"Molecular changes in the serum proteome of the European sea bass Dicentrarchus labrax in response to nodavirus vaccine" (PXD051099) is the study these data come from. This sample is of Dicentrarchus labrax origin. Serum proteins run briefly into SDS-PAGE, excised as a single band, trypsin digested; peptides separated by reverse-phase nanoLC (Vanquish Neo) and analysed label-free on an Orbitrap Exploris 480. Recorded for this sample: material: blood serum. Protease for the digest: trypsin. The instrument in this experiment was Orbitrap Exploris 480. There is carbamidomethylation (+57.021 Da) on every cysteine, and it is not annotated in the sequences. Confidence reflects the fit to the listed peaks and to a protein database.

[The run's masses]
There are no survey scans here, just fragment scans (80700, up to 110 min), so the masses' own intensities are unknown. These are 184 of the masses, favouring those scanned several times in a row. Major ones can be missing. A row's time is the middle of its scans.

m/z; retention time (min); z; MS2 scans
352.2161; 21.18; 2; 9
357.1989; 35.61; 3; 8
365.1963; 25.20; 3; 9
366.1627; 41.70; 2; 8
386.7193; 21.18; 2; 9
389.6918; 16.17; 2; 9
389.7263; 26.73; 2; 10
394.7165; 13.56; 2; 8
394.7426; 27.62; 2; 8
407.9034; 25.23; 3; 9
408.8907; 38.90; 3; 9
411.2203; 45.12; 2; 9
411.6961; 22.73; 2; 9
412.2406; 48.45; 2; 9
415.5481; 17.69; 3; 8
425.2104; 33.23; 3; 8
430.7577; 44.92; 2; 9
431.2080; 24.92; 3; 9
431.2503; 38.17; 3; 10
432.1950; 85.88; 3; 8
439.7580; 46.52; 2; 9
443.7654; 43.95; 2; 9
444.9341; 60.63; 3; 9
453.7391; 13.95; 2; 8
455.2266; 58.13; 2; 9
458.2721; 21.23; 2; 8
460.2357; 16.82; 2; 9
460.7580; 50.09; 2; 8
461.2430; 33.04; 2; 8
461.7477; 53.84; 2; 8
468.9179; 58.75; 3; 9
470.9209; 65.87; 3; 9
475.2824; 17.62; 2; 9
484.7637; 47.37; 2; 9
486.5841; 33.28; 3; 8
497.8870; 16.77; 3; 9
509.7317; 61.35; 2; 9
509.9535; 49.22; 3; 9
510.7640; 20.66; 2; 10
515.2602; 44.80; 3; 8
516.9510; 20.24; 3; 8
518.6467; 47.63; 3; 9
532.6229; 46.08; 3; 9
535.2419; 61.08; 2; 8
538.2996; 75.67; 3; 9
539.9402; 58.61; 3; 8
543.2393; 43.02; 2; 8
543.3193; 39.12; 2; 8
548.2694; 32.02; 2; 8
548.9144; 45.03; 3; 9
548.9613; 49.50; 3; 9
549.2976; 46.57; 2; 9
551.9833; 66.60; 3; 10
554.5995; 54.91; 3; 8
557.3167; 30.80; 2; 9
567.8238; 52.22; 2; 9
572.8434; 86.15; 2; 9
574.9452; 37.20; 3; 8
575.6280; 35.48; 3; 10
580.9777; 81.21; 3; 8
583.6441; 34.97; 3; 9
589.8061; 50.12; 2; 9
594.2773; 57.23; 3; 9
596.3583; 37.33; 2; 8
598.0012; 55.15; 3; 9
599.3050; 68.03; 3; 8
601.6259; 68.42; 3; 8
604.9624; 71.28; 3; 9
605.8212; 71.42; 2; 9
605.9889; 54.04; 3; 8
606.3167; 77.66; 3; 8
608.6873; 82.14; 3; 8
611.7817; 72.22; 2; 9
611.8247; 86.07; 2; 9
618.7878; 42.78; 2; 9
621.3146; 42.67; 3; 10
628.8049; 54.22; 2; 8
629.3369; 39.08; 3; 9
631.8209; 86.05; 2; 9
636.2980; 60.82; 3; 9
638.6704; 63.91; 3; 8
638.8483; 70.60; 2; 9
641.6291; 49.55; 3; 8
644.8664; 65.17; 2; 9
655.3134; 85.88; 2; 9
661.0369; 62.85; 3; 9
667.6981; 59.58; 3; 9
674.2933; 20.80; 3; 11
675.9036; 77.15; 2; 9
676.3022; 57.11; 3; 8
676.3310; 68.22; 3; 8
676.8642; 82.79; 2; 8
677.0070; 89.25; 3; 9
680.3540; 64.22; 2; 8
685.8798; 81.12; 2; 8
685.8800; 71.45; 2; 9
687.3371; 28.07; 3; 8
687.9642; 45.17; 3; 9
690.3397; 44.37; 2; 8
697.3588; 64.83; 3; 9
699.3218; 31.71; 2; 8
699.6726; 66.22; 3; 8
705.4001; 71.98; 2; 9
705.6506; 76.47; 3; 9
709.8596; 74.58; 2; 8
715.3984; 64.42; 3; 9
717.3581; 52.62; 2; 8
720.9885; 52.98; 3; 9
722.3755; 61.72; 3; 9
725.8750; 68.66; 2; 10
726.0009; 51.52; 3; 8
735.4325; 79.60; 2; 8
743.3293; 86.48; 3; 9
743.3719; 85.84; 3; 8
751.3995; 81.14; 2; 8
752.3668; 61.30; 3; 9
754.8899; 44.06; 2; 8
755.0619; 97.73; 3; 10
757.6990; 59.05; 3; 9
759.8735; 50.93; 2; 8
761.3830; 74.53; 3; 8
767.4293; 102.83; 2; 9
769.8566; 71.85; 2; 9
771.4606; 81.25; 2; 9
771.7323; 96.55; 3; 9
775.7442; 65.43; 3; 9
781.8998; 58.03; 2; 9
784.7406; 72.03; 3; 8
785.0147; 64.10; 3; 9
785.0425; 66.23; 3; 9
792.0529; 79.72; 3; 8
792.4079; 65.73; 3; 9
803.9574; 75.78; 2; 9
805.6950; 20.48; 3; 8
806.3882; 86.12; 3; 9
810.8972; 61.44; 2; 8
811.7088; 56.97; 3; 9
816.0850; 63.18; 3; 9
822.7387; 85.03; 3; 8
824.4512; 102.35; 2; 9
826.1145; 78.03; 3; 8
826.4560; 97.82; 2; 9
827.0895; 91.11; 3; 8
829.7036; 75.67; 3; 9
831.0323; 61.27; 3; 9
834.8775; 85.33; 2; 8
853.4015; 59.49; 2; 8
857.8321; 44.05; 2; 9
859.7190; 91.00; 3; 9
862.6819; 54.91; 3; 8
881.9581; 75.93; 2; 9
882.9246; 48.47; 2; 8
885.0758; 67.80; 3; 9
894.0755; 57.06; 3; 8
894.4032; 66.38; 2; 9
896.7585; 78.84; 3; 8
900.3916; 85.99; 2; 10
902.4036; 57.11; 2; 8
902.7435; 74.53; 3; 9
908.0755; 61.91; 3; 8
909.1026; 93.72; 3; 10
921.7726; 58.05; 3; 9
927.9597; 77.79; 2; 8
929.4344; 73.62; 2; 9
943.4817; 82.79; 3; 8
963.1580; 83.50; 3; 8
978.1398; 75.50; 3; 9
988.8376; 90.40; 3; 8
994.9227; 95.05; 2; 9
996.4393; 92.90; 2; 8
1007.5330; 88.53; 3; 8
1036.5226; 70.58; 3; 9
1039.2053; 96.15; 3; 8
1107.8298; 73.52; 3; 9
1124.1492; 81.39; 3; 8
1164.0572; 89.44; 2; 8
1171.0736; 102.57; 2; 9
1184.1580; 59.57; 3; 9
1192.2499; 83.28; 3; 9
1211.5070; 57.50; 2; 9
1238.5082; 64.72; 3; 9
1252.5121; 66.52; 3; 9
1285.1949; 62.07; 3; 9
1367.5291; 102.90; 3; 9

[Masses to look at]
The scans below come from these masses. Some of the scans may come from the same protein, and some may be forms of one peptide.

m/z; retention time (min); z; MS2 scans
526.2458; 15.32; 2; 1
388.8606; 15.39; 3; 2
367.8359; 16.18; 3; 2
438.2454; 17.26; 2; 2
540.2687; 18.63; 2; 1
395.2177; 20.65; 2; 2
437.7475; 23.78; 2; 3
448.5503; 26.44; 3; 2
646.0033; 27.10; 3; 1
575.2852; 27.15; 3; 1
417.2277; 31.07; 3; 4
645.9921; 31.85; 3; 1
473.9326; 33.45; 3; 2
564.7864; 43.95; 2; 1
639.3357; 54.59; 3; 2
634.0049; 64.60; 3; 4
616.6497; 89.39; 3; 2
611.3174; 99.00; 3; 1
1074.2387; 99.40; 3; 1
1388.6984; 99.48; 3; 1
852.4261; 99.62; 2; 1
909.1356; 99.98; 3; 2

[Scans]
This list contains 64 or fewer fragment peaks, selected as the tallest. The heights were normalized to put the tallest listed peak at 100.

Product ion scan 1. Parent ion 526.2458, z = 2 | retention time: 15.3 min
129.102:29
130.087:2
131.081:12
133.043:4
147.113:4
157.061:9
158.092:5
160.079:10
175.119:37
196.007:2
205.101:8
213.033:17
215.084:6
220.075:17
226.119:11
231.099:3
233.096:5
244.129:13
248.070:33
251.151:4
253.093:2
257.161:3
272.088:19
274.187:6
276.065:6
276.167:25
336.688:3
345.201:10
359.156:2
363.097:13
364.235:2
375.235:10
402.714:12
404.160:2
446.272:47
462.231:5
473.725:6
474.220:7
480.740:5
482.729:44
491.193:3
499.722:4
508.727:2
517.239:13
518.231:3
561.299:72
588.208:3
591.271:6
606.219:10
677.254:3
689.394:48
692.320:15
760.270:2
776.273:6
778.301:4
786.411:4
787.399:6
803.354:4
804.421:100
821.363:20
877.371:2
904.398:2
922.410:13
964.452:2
Best match: SCDKDATVR
ID confidence: confident, 99%
Source protein: Alpha-2-macroglobulin (LOC127362918, A0A8P4G962)
Marked peaks: 804.421 = y(7); 561.299 = y(5); 689.394 = y(6); 446.272 = y(4); 482.729 = y(8)^2; 175.119 = y(1); 248.070 = b(2); 220.075 = a(2); 244.129 = internal DK; 363.097 = b(3); 517.239 = precursor-18^2; 402.714 = y(7)^2; 606.219 = b(5); 345.201 = y(6)^2; 375.235 = y(3); 474.220 = y(8)-17^2; 276.065 = internal CD; 787.399 = y(7)-17; 274.187 = y(2); 473.725 = y(8)-18^2; 158.092 = y(1)-17; 133.043 = imm. C(cam); 778.301 = b(7); 786.411 = y(7)-18; 257.161 = y(2)-17; 588.208 = b(5)-18; 677.254 = b(6); 491.193 = b(4); 336.688 = y(6)-17^2; 877.371 = b(8); 964.452 = y(8); 359.156 = internal DKD; 404.160 = internal CDK

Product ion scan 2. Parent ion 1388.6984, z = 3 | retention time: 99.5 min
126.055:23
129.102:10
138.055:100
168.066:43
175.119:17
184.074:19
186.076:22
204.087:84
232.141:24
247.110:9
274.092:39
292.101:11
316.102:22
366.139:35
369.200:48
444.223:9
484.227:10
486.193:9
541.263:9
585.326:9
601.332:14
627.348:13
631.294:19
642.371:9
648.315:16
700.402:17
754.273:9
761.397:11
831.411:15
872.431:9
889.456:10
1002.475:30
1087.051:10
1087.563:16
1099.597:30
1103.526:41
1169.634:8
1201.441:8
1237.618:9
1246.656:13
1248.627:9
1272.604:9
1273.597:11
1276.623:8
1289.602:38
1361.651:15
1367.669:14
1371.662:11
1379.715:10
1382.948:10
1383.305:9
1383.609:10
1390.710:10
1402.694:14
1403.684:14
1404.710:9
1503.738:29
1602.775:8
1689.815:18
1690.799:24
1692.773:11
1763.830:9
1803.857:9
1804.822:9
Best match: QVTNLAPFAQVVVYTVMPSGEAVADSQDFPIQLCLNNK
ID confidence: possible, 60%
Source protein: Alpha-2-macroglobulin (LOC127362918, A0A8P4G962), if the peptide is right
Marked peaks: 1103.526 = y(20)^2; 1099.597 = y(9); 631.294 = y(5)-17; 648.315 = y(5); 1246.656 = y(10); 627.348 = b(6); 761.397 = y(6); 129.102 = y(1)-18; 889.456 = y(7); 872.431 = y(7)-17; 1169.634 = b(11)

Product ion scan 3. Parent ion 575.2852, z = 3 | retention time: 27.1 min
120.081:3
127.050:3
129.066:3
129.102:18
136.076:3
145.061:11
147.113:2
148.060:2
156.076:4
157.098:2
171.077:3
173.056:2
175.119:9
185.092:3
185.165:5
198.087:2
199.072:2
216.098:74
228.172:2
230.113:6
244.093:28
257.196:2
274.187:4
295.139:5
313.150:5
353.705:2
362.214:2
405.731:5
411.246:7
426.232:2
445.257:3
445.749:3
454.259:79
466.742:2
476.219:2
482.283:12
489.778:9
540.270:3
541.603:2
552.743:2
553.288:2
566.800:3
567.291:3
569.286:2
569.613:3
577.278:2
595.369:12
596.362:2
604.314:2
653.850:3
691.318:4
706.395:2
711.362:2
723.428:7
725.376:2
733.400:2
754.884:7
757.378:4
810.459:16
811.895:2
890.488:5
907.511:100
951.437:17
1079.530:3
Best match: TNSDVKKPYNCLER
ID confidence: confident, 99%
Source protein: Alpha-2-macroglobulin (LOC127362918, A0A8P4G962)
Marked peaks: 216.098 = b(2); 951.437 = y(7); 175.119 = y(1); 754.884 = y(12)^2; 691.318 = y(5); 540.270 = y(8)^2; 136.076 = imm. Y; 653.850 = y(10)^2; 1079.530 = y(8); 569.613 = precursor-17^3; 711.362 = y(11)^2; 604.314 = y(9)^2; 541.603 = y(13)^3; 577.278 = y(4); 476.219 = y(7)^2; 199.072 = b(2)-17; 569.286 = precursor-18^3; 811.895 = y(13)^2; 198.087 = b(2)-18

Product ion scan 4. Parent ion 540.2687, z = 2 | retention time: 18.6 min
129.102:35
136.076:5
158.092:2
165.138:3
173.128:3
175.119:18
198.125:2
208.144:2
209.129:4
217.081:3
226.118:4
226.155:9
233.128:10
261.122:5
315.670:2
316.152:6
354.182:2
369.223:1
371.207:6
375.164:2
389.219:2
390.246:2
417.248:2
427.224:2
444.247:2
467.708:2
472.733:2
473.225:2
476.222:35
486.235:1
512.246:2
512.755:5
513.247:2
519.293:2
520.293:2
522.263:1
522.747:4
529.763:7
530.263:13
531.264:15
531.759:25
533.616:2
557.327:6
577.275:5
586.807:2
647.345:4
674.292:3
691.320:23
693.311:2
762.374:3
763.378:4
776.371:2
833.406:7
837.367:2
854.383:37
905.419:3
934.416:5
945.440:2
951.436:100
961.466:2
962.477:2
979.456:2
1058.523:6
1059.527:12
Relative to scan 3, the neutral mass is about 644.31 Da lighter. Shared peaks include that scan's y(1), y(4), y(5), y(7) and y(7)^2.
Best match: KPYNCLER
ID confidence: confident, 99%
Source protein: Alpha-2-macroglobulin (LOC127362918, A0A8P4G962)
Marked peaks: 951.436 = y(7); 854.383 = y(6); 476.222 = y(7)^2; 531.759 = precursor-17^2; 691.320 = y(5); 175.119 = y(1); 531.264 = precursor-18^2; 233.128 = internal PY-28; 226.155 = b(2); 371.207 = b(3)-18; 577.275 = y(4); 261.122 = internal PY; 934.416 = y(7)-17; 136.076 = imm. Y; 209.129 = b(2)-17; 674.292 = y(5)-17; 905.419 = b(7); 776.371 = b(6); 389.219 = b(3); 467.708 = y(7)-17^2; 208.144 = b(2)-18; 375.164 = internal PYN; 158.092 = y(1)-17; 417.248 = y(3); 486.235 = b(4)-17

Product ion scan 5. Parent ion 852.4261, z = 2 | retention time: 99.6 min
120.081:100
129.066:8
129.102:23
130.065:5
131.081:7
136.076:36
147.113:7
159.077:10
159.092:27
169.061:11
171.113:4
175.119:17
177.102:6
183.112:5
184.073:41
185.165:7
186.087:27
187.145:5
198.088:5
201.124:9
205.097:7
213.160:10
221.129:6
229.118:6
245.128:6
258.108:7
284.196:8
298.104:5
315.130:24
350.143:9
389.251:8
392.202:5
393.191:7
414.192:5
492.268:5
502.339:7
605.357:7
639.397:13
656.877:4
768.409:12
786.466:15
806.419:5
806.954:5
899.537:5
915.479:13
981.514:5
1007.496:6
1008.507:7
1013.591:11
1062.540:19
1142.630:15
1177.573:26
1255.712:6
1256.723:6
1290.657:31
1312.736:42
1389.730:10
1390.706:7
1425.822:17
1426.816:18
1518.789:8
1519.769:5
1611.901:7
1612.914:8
Best match: GQEVLDFFYLVMSR
ID confidence: confident, 99%
Source protein: Alpha-2-macroglobulin (LOC127362918, A0A8P4G962)
Marked peaks: 120.081 = imm. F; 136.076 = imm. Y; 1290.657 = y(10); 186.087 = b(2); 1177.573 = y(9); 315.130 = b(3); 1062.540 = y(8); 175.119 = y(1); 915.479 = y(7); 768.409 = y(6); 169.061 = b(2)-17; 1389.730 = y(11); 213.160 = internal VL; 201.124 = internal EV-28; 1518.789 = y(12); 258.108 = internal QE; 185.165 = internal VL-28; 393.191 = y(3); 229.118 = internal EV; 245.128 = y(2)-17; 414.192 = b(4); 492.268 = y(4); 298.104 = b(3)-17
Looks chimeric with: TGFGSAAGEYWLGLENLFHLTLR, charge 3, m/z 851.44; its peaks: 159.077 = b(2); 389.251 = y(3); 502.339 = y(4); 639.397 = y(5); 786.466 = y(6); 1013.591 = y(8); 1142.630 = y(9); 1255.712 = y(10); 1312.736 = y(11); 1425.822 = y(12); 1611.901 = y(13)

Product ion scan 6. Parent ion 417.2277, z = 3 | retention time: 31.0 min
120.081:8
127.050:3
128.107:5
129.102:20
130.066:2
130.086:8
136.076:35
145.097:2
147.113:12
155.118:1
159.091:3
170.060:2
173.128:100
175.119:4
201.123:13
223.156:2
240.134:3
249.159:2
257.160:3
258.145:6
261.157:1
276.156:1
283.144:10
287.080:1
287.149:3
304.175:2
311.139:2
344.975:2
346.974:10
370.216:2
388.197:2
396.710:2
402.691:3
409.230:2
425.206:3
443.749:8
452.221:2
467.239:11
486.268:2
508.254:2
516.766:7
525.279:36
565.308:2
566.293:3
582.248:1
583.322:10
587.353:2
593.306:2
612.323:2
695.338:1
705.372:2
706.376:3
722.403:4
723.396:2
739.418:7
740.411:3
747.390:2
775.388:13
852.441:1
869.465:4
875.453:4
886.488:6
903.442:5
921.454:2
Best match: SIYFRPPNQK
ID confidence: confident, 99%
Source protein: Alpha-2-macroglobulin (LOC127362918, A0A8P4G962)
Marked peaks: 173.128 = a(2); 525.279 = y(8)^2; 136.076 = imm. Y; 129.102 = y(1)-18; 201.123 = b(2); 147.113 = y(1); 467.239 = internal YFR; 283.144 = internal YF-28; 583.322 = y(5); 443.749 = y(7)^2; 130.086 = y(1)-17; 120.081 = imm. F; 739.418 = y(6); 516.766 = y(8)-17^2; 258.145 = y(2)-17; 886.488 = y(7); 869.465 = y(7)-17; 722.403 = y(6)-17; 566.293 = y(5)-17; 257.160 = y(2)-18; 304.175 = internal FR; 747.390 = b(6)-17; 486.268 = y(4); 370.216 = y(6)^2; 311.139 = internal YF

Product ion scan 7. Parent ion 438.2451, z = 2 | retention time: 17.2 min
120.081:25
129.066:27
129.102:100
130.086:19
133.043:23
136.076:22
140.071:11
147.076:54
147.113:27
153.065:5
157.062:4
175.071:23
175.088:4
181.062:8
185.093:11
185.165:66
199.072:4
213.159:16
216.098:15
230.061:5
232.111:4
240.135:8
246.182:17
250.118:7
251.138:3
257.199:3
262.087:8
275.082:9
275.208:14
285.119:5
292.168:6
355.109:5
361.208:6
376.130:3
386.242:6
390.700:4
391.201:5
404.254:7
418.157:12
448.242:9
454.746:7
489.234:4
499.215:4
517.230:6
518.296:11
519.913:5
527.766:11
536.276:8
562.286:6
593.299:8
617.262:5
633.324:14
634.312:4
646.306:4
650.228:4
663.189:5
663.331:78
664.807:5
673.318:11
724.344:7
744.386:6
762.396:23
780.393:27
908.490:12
Best match: IVTNSDVK
ID confidence: confident, 99%
Source protein: Alpha-2-macroglobulin (LOC127362918, A0A8P4G962)
Marked peaks: 129.102 = y(1)-18; 663.331 = y(6); 185.165 = a(2); 147.113 = y(1); 762.396 = y(7); 130.086 = y(1)-17; 246.182 = y(2); 213.159 = b(2); 418.157 = internal TNSD; 448.242 = y(4); 562.286 = y(5); 361.208 = y(3); 744.386 = y(7)-18; 646.306 = y(6)-17

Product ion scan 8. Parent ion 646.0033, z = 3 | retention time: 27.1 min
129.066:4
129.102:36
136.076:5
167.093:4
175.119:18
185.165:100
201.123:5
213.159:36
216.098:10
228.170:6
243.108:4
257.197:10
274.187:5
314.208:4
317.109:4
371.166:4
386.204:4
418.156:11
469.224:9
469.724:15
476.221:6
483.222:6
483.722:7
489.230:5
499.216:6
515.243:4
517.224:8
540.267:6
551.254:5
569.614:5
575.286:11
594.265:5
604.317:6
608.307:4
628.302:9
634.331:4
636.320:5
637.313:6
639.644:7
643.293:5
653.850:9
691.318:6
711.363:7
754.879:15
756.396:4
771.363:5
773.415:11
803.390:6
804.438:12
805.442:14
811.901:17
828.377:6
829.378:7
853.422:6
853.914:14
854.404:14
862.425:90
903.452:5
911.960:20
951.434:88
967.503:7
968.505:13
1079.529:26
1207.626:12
Relative to scan 3, the neutral mass is about 212.15 Da heavier. Recurring here: scan 3's y(7)^2, y(8), y(8)^2, y(9)^2, y(10)^2, y(11)^2, y(12)^2 and y(13)^2.
Best match: IVTNSDVKKPYNCLER
ID confidence: confident, 99%
Source protein: Alpha-2-macroglobulin (LOC127362918, A0A8P4G962)
Marked peaks: 185.165 = a(2); 862.425 = y(14)^2; 951.434 = y(7); 213.159 = b(2); 1079.529 = y(8); 911.960 = y(15)^2; 175.119 = y(1); 811.901 = y(13)^2; 754.879 = y(12)^2; 853.914 = y(14)-17^2; 968.505 = precursor^2; 1207.626 = y(9); 575.286 = y(14)^3; 418.156 = internal TNSD; 257.197 = internal KK; 216.098 = internal TN; 653.850 = y(10)^2; 711.363 = y(11)^2; 604.317 = y(9)^2; 540.267 = y(8)^2; 476.221 = y(7)^2; 228.170 = internal VK; 691.318 = y(5); 803.390 = y(13)-17^2; 853.422 = y(14)-18^2; 903.452 = y(15)-17^2; 136.076 = imm. Y; 201.123 = internal VT; 608.307 = y(15)^3; 317.109 = internal NSD; 314.208 = b(3)

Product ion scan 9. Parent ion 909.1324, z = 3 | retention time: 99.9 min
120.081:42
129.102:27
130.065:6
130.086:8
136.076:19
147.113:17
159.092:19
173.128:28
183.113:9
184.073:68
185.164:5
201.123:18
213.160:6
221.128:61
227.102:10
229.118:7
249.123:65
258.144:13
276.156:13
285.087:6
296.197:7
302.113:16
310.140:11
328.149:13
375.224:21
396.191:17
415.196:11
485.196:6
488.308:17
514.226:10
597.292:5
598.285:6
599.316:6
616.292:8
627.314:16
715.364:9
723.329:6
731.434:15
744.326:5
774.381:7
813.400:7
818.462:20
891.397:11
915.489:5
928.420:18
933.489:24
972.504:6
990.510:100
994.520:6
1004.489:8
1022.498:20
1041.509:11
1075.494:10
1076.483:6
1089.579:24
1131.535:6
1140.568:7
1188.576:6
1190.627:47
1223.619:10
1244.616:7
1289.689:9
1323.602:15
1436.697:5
Best match: TFFPETWIWDLVTVGDSGSVIVEK
ID confidence: confident, 99%
Source protein: Alpha-2-macroglobulin (LOC127362918, A0A8P4G962)
Marked peaks: 990.510 = y(10); 249.123 = b(2); 221.128 = a(2); 1190.627 = y(12); 120.081 = imm. F; 173.128 = internal VT-28; 129.102 = y(1)-18; 1089.579 = y(11); 933.489 = y(9); 375.224 = y(3); 1022.498 = b(8); 818.462 = y(8); 159.092 = imm. W; 201.123 = internal VT; 396.191 = b(3); 147.113 = y(1); 488.308 = y(4); 302.113 = internal WD; 627.314 = internal PETWI; 731.434 = y(7); 1323.602 = b(10); 328.149 = internal PET; 276.156 = y(2); 258.144 = y(2)-18; 310.140 = internal PET-18; 891.397 = b(7)-18; 415.196 = internal IWD; 227.102 = internal PE; 514.226 = internal PETW; 1289.689 = y(13); 183.113 = internal VT-18; 1004.489 = b(8)-18; 130.086 = y(1)-17; 229.118 = internal DL; 213.160 = internal LV; 723.329 = b(6); 972.504 = y(10)-18; 1436.697 = b(11); 185.164 = internal LV-28

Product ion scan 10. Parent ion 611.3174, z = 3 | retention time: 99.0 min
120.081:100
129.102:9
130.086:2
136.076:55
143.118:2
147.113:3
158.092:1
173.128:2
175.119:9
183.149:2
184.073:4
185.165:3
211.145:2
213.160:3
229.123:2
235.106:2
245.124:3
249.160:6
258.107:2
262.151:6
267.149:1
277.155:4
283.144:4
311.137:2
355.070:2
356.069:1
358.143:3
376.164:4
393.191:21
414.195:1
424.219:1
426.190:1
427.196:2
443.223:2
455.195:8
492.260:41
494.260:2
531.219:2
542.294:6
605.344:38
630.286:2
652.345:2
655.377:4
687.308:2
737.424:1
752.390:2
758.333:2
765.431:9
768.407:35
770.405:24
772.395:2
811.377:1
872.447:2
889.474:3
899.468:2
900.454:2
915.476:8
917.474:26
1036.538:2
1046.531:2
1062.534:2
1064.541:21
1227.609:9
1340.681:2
Against scan 5, the neutral mass is about 128.09 Da heavier. Shared peaks include scan 5's y(1), y(3), y(4), y(6) and y(7). Moved by the same mass: scan 5's b(3) to 443.223 (b(4) here), b(4) to 542.294 (b(5) here).
Best match: KGQEVLDFFYLVMSR
ID confidence: confident, 99%
Source protein: Alpha-2-macroglobulin (LOC127362918, A0A8P4G962)
Marked peaks: 120.081 = imm. F; 136.076 = imm. Y; 492.260 = y(4); 605.344 = y(5); 768.407 = y(6); 917.474 = b(8); 770.405 = b(7); 393.191 = y(3); 1064.541 = b(9); 1227.609 = b(10); 175.119 = y(1); 915.476 = y(7); 262.151 = y(2); 249.160 = internal YL-28; 542.294 = b(5); 655.377 = b(6); 376.164 = y(3)-17; 277.155 = internal YL; 283.144 = internal FY-28; 245.124 = y(2)-17; 185.165 = internal VL-28; 213.160 = internal VL; 889.474 = a(8); 752.390 = b(7)-18; 1046.531 = b(9)-18; 900.454 = b(8)-17; 311.137 = internal FY; 899.468 = b(8)-18; 443.223 = b(4); 1340.681 = b(11); 258.107 = internal QE; 158.092 = y(1)-17; 414.195 = internal GQEV

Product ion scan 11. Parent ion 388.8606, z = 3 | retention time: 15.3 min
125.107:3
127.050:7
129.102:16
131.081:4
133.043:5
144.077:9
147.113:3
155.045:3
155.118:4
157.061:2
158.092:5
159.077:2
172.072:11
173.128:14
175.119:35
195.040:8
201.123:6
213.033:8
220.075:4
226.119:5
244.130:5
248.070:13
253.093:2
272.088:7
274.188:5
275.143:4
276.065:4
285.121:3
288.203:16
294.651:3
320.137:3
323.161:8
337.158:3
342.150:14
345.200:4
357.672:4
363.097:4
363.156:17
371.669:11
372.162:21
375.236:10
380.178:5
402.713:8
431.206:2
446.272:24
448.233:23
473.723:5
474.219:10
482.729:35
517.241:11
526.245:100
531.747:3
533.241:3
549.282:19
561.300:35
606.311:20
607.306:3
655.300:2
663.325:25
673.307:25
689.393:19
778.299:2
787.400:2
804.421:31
Against scan 1, this peptide measures about 113.08 Da heavier. Shared peaks include that scan's y(3), y(4), y(5), y(6), y(6)^2, y(7), y(7)^2 and y(8)^2.
Best match: LSCDKDATVR
ID confidence: confident, 99%
Source protein: Alpha-2-macroglobulin (LOC127362918, A0A8P4G962)
Marked peaks: 526.245 = y(9)^2; 561.300 = y(5); 482.729 = y(8)^2; 175.119 = y(1); 804.421 = y(7); 446.272 = y(4); 689.393 = y(6); 173.128 = a(2); 248.070 = internal SC; 517.241 = y(9)-18^2; 375.236 = y(3); 474.219 = y(8)-17^2; 402.713 = y(7)^2; 201.123 = b(2); 133.043 = imm. C(cam); 244.130 = internal DK; 473.723 = y(8)-18^2; 274.188 = y(2); 158.092 = y(1)-17; 220.075 = internal SC-28; 345.200 = y(6)^2; 363.097 = internal SCD; 276.065 = internal CD; 787.400 = y(7)-17

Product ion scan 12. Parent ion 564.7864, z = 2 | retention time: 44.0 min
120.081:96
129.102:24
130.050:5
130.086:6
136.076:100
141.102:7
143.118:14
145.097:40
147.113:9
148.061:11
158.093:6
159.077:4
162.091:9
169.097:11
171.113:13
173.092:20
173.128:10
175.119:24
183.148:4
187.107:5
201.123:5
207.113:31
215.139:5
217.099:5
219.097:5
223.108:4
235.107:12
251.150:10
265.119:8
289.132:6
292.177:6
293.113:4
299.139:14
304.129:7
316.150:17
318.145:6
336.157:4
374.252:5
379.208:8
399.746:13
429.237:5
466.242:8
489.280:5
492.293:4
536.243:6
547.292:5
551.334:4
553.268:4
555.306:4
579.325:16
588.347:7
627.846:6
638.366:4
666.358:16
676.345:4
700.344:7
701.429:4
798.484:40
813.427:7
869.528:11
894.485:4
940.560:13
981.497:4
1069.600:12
Best match: FSSLQHLPAE
ID confidence: likely, 65%
Source protein: Alpha-2-macroglobulin (LOC127362918, A0A8P4G962), if the peptide is right
Marked peaks: 120.081 = imm. F; 207.113 = a(2); 316.150 = y(3); 235.107 = b(2); 148.061 = y(1); 379.208 = internal LQH; 466.242 = internal SLQH; 700.344 = b(6); 304.129 = b(3)-18; 813.427 = b(7); 429.237 = y(4); 219.097 = y(2); 130.050 = y(1)-18; 217.099 = b(2)-18; 981.497 = b(9); 894.485 = y(8); 492.293 = internal LQHL; 676.345 = y(6)-18

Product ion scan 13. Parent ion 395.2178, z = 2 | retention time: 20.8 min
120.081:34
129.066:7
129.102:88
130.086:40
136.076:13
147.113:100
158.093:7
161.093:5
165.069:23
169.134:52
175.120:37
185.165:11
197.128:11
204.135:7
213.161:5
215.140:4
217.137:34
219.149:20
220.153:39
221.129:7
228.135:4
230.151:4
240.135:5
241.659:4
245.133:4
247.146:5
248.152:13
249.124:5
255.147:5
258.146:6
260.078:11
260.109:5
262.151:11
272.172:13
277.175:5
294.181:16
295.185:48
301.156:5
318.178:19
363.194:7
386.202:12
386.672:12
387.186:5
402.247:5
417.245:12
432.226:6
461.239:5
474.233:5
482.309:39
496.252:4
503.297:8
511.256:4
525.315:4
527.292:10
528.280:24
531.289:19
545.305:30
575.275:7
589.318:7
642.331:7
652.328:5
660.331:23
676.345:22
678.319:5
Best match: LMQVNGK
ID confidence: confident, 99%
Source protein: Alpha-2-macroglobulin (LOC127362918, A0A8P4G962)
Marked peaks: 147.113 = y(1); 129.102 = y(1)-18; 130.086 = y(1)-17; 217.137 = a(2); 545.305 = y(5); 528.280 = y(5)-17; 676.345 = y(6); 318.178 = y(3); 417.245 = y(4); 204.135 = y(2); 245.133 = b(2)

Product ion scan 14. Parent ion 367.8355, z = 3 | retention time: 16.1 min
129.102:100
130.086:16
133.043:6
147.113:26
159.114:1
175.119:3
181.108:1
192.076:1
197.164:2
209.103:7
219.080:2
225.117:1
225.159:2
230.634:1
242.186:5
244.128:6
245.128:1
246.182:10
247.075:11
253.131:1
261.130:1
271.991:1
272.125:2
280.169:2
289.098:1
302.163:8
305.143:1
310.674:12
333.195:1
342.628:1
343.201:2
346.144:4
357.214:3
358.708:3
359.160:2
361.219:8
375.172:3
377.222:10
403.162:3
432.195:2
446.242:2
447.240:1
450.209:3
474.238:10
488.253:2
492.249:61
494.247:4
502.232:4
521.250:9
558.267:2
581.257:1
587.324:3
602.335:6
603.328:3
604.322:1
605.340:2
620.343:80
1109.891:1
Best match: AHPGSMCSVR
ID confidence: probable, 90%
Source protein: Alpha-2-macroglobulin (LOC127362918, A0A8P4G962)
Marked peaks: 521.250 = y(4); 361.219 = y(3); 209.103 = b(2); 133.043 = imm. C(cam); 175.119 = y(1); 450.209 = b(5); 432.195 = b(5)-18; 181.108 = a(2); 261.130 = y(4)^2

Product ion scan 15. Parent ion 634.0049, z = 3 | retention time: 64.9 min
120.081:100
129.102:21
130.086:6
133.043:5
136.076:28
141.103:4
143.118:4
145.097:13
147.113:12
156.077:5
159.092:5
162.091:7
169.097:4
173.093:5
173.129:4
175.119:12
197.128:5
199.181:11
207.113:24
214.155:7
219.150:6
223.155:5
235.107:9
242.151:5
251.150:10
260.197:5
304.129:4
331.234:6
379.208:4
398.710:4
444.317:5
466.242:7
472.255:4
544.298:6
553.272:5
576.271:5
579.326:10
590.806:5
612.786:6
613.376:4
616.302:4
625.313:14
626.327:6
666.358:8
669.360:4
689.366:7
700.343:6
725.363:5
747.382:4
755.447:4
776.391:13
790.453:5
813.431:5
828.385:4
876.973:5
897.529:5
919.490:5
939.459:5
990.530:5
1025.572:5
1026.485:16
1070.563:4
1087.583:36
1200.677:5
Best match: FSSLQHLPAENTMLALK
ID confidence: confident, 99%
Source protein: Alpha-2-macroglobulin (LOC127362918, A0A8P4G962)
Marked peaks: 120.081 = imm. F; 1087.583 = y(10); 207.113 = a(2); 129.102 = y(1)-18; 776.391 = b(14)-18^2; 147.113 = y(1); 251.150 = internal HL; 235.107 = b(2); 214.155 = internal LQ-28; 466.242 = internal SLQH; 544.298 = y(10)^2; 130.086 = y(1)-17; 331.234 = y(3); 700.343 = b(6); 790.453 = y(7); 260.197 = y(2); 242.151 = internal LQ; 1200.677 = y(11); 990.530 = y(9); 223.155 = internal HL-28; 919.490 = y(8); 813.431 = b(7); 876.973 = y(16)^2; 444.317 = y(4); 398.710 = b(7)-17^2; 169.097 = internal PA; 304.129 = b(3)-18; 141.103 = internal PA-28; 669.360 = y(12)^2; 379.208 = internal LQH; 1070.563 = y(10)-17

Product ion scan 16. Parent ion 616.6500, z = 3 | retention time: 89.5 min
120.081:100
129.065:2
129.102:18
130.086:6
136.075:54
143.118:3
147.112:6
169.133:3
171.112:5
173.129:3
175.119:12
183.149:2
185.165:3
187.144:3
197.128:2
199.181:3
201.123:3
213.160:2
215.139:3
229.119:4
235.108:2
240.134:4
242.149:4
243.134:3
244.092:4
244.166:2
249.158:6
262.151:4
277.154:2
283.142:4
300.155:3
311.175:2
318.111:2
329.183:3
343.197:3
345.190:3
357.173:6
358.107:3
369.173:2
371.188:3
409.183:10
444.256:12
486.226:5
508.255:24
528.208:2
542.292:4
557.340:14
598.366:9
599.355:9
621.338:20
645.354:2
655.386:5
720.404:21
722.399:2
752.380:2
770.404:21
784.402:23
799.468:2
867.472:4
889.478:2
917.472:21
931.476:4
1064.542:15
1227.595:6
Relative to scan 10, the neutral mass is about 16.00 Da heavier. Shared peaks include scan 10's b(5), b(7), b(8), b(9), b(10), y(1) and y(2). Shifted by that mass: that scan's y(3) to 409.183, y(4) to 508.255, y(5) to 621.338, y(6) to 784.402, y(7) to 931.476.
Best match: KGQEVLDFFYLVM[+15.9949]SR
ID confidence: confident, 99%
Source protein: Alpha-2-macroglobulin (LOC127362918, A0A8P4G962)
Marked peaks: 120.081 = imm. F; 136.075 = imm. Y; 508.255 = y(4); 784.402 = y(6); 770.404 = b(7); 917.472 = b(8); 720.404 = y(6)-64; 621.338 = y(5); 1064.542 = b(9); 557.340 = y(5)-64; 444.256 = y(4)-64; 175.119 = y(1); 409.183 = y(3); 249.158 = internal YL-28; 1227.595 = b(10); 867.472 = y(7)-64; 542.292 = b(5); 262.151 = y(2); 931.476 = y(7); 229.119 = internal EV; 201.123 = internal EV-28; 345.190 = y(3)-64; 185.165 = internal VL-28; 311.175 = y(5)^2; 213.160 = internal VL; 277.154 = internal YL; 889.478 = a(8)

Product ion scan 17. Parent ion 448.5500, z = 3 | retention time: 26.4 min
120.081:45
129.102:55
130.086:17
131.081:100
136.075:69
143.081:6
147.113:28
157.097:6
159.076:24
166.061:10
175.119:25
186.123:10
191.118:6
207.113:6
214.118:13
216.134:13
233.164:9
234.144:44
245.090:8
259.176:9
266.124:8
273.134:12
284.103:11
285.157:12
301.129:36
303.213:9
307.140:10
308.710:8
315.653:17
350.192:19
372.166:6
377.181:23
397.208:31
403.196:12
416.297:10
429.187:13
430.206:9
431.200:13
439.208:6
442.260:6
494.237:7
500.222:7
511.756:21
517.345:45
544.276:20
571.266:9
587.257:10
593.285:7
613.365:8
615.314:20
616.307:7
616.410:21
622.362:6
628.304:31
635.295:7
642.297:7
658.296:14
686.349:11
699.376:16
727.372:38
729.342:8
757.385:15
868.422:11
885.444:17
Best match: SAYHQAAAFYSK
ID confidence: confident, 99%
Source protein: Alpha-2-macroglobulin (LOC127362918, A0A8P4G962)
Marked peaks: 131.081 = a(2); 136.075 = imm. Y; 129.102 = y(1)-18; 120.081 = imm. F; 234.144 = y(2); 301.129 = internal YH; 397.208 = y(3); 147.113 = y(1); 159.076 = b(2); 511.756 = y(9)^2; 615.314 = y(5); 544.276 = y(4); 885.444 = y(8); 130.086 = y(1)-17; 757.385 = y(7); 658.296 = b(6); 214.118 = internal AAA; 429.187 = internal YHQ; 216.134 = y(2)-18; 273.134 = internal YH-28; 868.422 = y(8)-17; 686.349 = y(6); 587.257 = b(5); 266.124 = internal HQ; 593.285 = y(10)^2; 500.222 = internal AYHQ; 372.166 = internal AYH; 143.081 = internal AA

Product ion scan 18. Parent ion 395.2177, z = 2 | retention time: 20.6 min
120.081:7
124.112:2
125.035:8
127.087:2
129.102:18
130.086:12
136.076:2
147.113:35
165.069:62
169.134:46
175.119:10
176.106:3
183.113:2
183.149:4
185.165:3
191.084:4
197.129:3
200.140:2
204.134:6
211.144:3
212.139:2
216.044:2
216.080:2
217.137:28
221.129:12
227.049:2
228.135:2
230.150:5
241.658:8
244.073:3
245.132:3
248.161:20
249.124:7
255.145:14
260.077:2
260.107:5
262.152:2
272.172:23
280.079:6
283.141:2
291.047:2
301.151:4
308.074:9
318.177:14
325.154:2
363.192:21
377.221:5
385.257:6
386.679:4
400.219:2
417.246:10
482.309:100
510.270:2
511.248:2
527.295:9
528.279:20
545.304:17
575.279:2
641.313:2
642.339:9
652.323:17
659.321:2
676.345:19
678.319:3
The same precursor as scan 13 and at about the same time. Recurring here: that scan's b(2), y(1), y(2), y(3), y(4), y(5) and y(6).
Best match: LMQVNGK
ID confidence: confident, 99%
Source protein: Alpha-2-macroglobulin (LOC127362918, A0A8P4G962)
Marked peaks: 147.113 = y(1); 217.137 = a(2); 528.279 = y(5)-17; 676.345 = y(6); 129.102 = y(1)-18; 545.304 = y(5); 318.177 = y(3); 130.086 = y(1)-17; 417.246 = y(4); 204.134 = y(2); 301.151 = y(3)-17; 245.132 = b(2); 400.219 = y(4)-17; 659.321 = y(6)-17

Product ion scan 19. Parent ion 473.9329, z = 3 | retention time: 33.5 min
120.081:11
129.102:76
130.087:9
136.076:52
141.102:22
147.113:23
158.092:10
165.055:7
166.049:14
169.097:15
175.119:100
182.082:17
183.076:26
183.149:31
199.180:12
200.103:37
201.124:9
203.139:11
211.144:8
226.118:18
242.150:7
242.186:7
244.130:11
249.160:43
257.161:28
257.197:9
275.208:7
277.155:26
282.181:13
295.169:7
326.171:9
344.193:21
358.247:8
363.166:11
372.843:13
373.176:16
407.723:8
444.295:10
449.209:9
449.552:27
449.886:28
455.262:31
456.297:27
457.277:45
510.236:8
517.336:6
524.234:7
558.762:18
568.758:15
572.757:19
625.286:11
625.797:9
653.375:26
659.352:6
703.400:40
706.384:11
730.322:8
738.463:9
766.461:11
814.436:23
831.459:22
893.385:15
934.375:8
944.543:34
Best match: AQYIIQGEELKK
ID confidence: confident, 99%
Source protein: Alpha-2-macroglobulin (LOC127362918, A0A8P4G962)
Marked peaks: 129.102 = y(1)-18; 136.076 = imm. Y; 703.400 = y(6); 200.103 = b(2); 944.543 = y(8); 183.076 = b(2)-17; 147.113 = y(1); 814.436 = y(7)-17; 831.459 = y(7); 363.166 = b(3); 257.197 = y(2)-18; 130.087 = y(1)-17; 407.723 = y(7)-17^2; 275.208 = y(2); 517.336 = y(4)

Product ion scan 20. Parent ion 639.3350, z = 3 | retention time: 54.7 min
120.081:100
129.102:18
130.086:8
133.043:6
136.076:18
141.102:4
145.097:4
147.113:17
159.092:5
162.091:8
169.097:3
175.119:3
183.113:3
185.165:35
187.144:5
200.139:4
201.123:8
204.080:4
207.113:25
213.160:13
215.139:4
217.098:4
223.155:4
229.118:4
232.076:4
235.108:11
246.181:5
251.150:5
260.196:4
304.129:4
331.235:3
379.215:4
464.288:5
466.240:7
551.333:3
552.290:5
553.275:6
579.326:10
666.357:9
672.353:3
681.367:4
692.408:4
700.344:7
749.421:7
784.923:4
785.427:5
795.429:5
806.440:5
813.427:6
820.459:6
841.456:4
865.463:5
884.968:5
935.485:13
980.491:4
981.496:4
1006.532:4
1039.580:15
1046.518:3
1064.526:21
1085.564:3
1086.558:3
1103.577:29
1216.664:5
Against scan 15, this peptide measures about 15.99 Da heavier. Recurring here: scan 15's b(2), b(6), b(7), y(1), y(2) and y(3). Moved by the same mass, divided by the ion's charge: that scan's y(7) to 806.440, y(8) to 935.485, y(9) to 1006.532, y(10) to 1103.577, y(10)^2 to 552.290.
Best match: FSSLQHLPAENTM[+15.9949]LALK
ID confidence: confident, 99%
Source protein: Alpha-2-macroglobulin (LOC127362918, A0A8P4G962)
Marked peaks: 120.081 = imm. F; 1103.577 = y(10); 207.113 = a(2); 129.102 = y(1)-18; 147.113 = y(1); 1039.580 = y(10)-64; 935.485 = y(8); 235.108 = b(2); 130.086 = y(1)-17; 201.123 = internal SL; 466.240 = internal SLQH; 700.344 = b(6); 813.427 = b(7); 785.427 = a(7); 884.968 = y(16)^2; 806.440 = y(7); 251.150 = internal HL; 552.290 = y(10)^2; 795.429 = b(7)-18; 1216.664 = y(11); 692.408 = y(6); 260.196 = y(2); 841.456 = y(15)^2; 217.098 = b(2)-18; 304.129 = b(3)-18; 141.102 = internal PA-28; 1006.532 = y(9); 223.155 = internal HL-28; 169.097 = internal PA; 183.113 = internal SL-18; 1086.558 = y(10)-17; 1085.564 = y(10)-18; 331.235 = y(3)

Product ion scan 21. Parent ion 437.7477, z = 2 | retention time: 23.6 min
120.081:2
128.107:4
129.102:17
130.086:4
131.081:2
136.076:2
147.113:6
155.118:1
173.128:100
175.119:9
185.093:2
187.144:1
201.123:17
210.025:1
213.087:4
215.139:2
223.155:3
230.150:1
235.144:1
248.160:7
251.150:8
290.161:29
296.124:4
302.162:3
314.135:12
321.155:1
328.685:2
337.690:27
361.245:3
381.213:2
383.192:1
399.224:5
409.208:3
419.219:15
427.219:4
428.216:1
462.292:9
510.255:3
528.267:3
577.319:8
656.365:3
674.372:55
Best match: TVPDTITK
ID confidence: confident, 99%
Source protein: Alpha-2-macroglobulin (LOC127362918, A0A8P4G962)
Marked peaks: 173.128 = a(2); 674.372 = y(6); 337.690 = y(6)^2; 129.102 = y(1)-18; 201.123 = b(2); 314.135 = internal PDT; 462.292 = y(4); 577.319 = y(5); 248.160 = y(2); 147.113 = y(1); 213.087 = internal PD; 427.219 = internal PDTI; 130.086 = y(1)-17; 296.124 = internal PDT-18; 656.365 = y(6)-18; 361.245 = y(3); 528.267 = internal PDTIT; 328.685 = y(6)-18^2; 185.093 = internal PD-28; 215.139 = internal TI; 187.144 = internal TI-28; 230.150 = y(2)-18

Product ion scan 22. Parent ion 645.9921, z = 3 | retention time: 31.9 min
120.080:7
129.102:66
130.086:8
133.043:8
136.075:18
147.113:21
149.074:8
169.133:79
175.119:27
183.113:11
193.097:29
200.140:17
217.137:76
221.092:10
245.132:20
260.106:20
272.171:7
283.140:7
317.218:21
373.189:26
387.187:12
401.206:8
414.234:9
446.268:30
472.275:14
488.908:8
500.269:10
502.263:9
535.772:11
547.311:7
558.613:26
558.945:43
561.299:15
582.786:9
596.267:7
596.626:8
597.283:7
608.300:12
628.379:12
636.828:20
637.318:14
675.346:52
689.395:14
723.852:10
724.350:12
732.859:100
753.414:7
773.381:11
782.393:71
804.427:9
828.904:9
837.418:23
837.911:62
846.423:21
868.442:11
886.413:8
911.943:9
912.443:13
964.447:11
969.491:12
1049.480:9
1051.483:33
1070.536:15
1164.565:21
Compared with scan 11, this peptide measures about 771.39 Da heavier. Recurring here: that scan's y(1), y(4), y(5), y(6) and y(7). Moved by the same mass, divided by the ion's charge: that scan's y(9)^2 to 911.943 (y(16)^2 here).
Best match: LMQVN[+0.9840]GKLSCDKDATVR
ID confidence: confident, 99%
Source protein: Alpha-2-macroglobulin (LOC127362918, A0A8P4G962)
Marked peaks: 732.859 = y(13)^2; 217.137 = a(2); 782.393 = y(14)^2; 837.911 = y(15)-17^2; 675.346 = y(12)^2; 1051.483 = y(9); 446.268 = y(4); 175.119 = y(1); 373.189 = b(3); 837.418 = y(15)-18^2; 846.423 = y(15)^2; 1164.565 = y(10); 245.132 = b(2); 260.106 = internal MQ; 561.299 = y(5); 689.395 = y(6); 912.443 = y(16)^2+i; 387.187 = internal DATV; 608.300 = y(16)^3; 724.350 = y(13)-17^2; 773.381 = y(14)-18^2; 964.447 = y(8); 723.852 = y(13)-18^2; 414.234 = internal N[+0.9840]GKL; 911.943 = y(16)^2; 582.786 = y(10)^2; 804.427 = y(7); 133.043 = imm. C(cam)

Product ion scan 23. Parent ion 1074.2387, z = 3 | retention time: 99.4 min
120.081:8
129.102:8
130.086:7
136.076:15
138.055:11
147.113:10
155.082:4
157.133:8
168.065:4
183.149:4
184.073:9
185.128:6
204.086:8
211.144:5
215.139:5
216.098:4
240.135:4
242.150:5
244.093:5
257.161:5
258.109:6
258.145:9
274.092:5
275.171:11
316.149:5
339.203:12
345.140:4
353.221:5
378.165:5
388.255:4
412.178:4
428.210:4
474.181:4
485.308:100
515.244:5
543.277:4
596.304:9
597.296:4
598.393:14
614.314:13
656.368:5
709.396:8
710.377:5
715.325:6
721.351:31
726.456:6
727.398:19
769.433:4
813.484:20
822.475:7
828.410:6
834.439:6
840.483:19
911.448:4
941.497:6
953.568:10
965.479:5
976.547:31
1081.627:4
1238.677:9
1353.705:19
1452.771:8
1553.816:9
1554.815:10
Best match: AIDQSVLLLQSEQELTVDYVYSQLPLQK
ID confidence: confident, 99%
Source protein: Alpha-2-macroglobulin (LOC127362918, A0A8P4G962)
Marked peaks: 485.308 = y(4); 976.547 = y(8); 813.484 = y(7); 727.398 = b(7); 1353.705 = y(11); 840.483 = b(8); 136.076 = imm. Y; 598.393 = y(5); 614.314 = b(6); 339.203 = internal QLP; 275.171 = y(2); 1554.815 = y(13)+i; 953.568 = b(9); 147.113 = y(1); 1238.677 = y(10); 596.304 = b(6)-18; 258.145 = y(2)-17; 1553.816 = y(13); 1452.771 = y(12); 129.102 = y(1)-18; 157.133 = a(2); 130.086 = y(1)-17; 822.475 = b(8)-18; 726.456 = y(6); 258.109 = internal EQ; 185.128 = b(2); 257.161 = y(2)-18; 316.149 = internal TVD; 515.244 = b(5); 244.093 = internal DQ; 378.165 = internal VDY; 710.377 = b(7)-17; 211.144 = internal LP; 242.150 = internal LQ; 215.139 = internal LT; 216.098 = internal QS; 183.149 = internal LP-28; 428.210 = b(4); 1081.627 = b(10); 388.255 = y(3); 474.181 = internal SEQE; 345.140 = internal QSE

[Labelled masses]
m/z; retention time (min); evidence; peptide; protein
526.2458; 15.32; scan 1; SCDKDATVR; Alpha-2-macroglobulin (A0A8P4G962)
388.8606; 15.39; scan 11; LSCDKDATVR; Alpha-2-macroglobulin (A0A8P4G962)
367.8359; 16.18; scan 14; AHPGSMCSVR; Alpha-2-macroglobulin (A0A8P4G962)
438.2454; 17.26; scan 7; IVTNSDVK; Alpha-2-macroglobulin (A0A8P4G962)
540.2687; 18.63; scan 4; KPYNCLER; Alpha-2-macroglobulin (A0A8P4G962)
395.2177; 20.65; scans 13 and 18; LMQVNGK; Alpha-2-macroglobulin (A0A8P4G962)
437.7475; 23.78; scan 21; TVPDTITK; Alpha-2-macroglobulin (A0A8P4G962)
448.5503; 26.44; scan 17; SAYHQAAAFYSK; Alpha-2-macroglobulin (A0A8P4G962)
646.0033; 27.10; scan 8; IVTNSDVKKPYNCLER; Alpha-2-macroglobulin (A0A8P4G962)
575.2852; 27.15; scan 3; TNSDVKKPYNCLER; Alpha-2-macroglobulin (A0A8P4G962)
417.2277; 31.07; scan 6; SIYFRPPNQK; Alpha-2-macroglobulin (A0A8P4G962)
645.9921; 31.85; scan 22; LMQVN[+0.9840]GKLSCDKDATVR; Alpha-2-macroglobulin (A0A8P4G962)
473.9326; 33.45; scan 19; AQYIIQGEELKK; Alpha-2-macroglobulin (A0A8P4G962)
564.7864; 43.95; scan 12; FSSLQHLPAE (uncertain); Alpha-2-macroglobulin (A0A8P4G962), if the peptide is right
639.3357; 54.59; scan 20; FSSLQHLPAENTM[+15.9949]LALK; Alpha-2-macroglobulin (A0A8P4G962)
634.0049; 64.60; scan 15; FSSLQHLPAENTMLALK; Alpha-2-macroglobulin (A0A8P4G962)
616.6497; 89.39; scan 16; KGQEVLDFFYLVM[+15.9949]SR; Alpha-2-macroglobulin (A0A8P4G962)
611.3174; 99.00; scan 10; KGQEVLDFFYLVMSR; Alpha-2-macroglobulin (A0A8P4G962)
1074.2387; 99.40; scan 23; AIDQSVLLLQSEQELTVDYVYSQLPLQK; Alpha-2-macroglobulin (A0A8P4G962)
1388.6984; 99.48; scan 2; QVTNLAPFAQVVVYTVMPSGEAVADSQDFPIQLCLNNK (uncertain); Alpha-2-macroglobulin (A0A8P4G962), if the peptide is right
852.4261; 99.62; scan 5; GQEVLDFFYLVMSR; Alpha-2-macroglobulin (A0A8P4G962)
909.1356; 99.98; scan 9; TFFPETWIWDLVTVGDSGSVIVEK; Alpha-2-macroglobulin (A0A8P4G962)

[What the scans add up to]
- Scans 1, 3, 4, 5, 6, 7, 8, 9, 10, 11, 13, 14, 15, 16, 17, 18, 19, 20, 21, 22 and 23: 18 peptides of Alpha-2-macroglobulin (LOC127362918, A0A8P4G962). These scans cover residues 440-451, 458-500, 571-625, 692-701, 715-730 and 783-814 of its 1506 residues. Scans 2 and 12 may belong here too.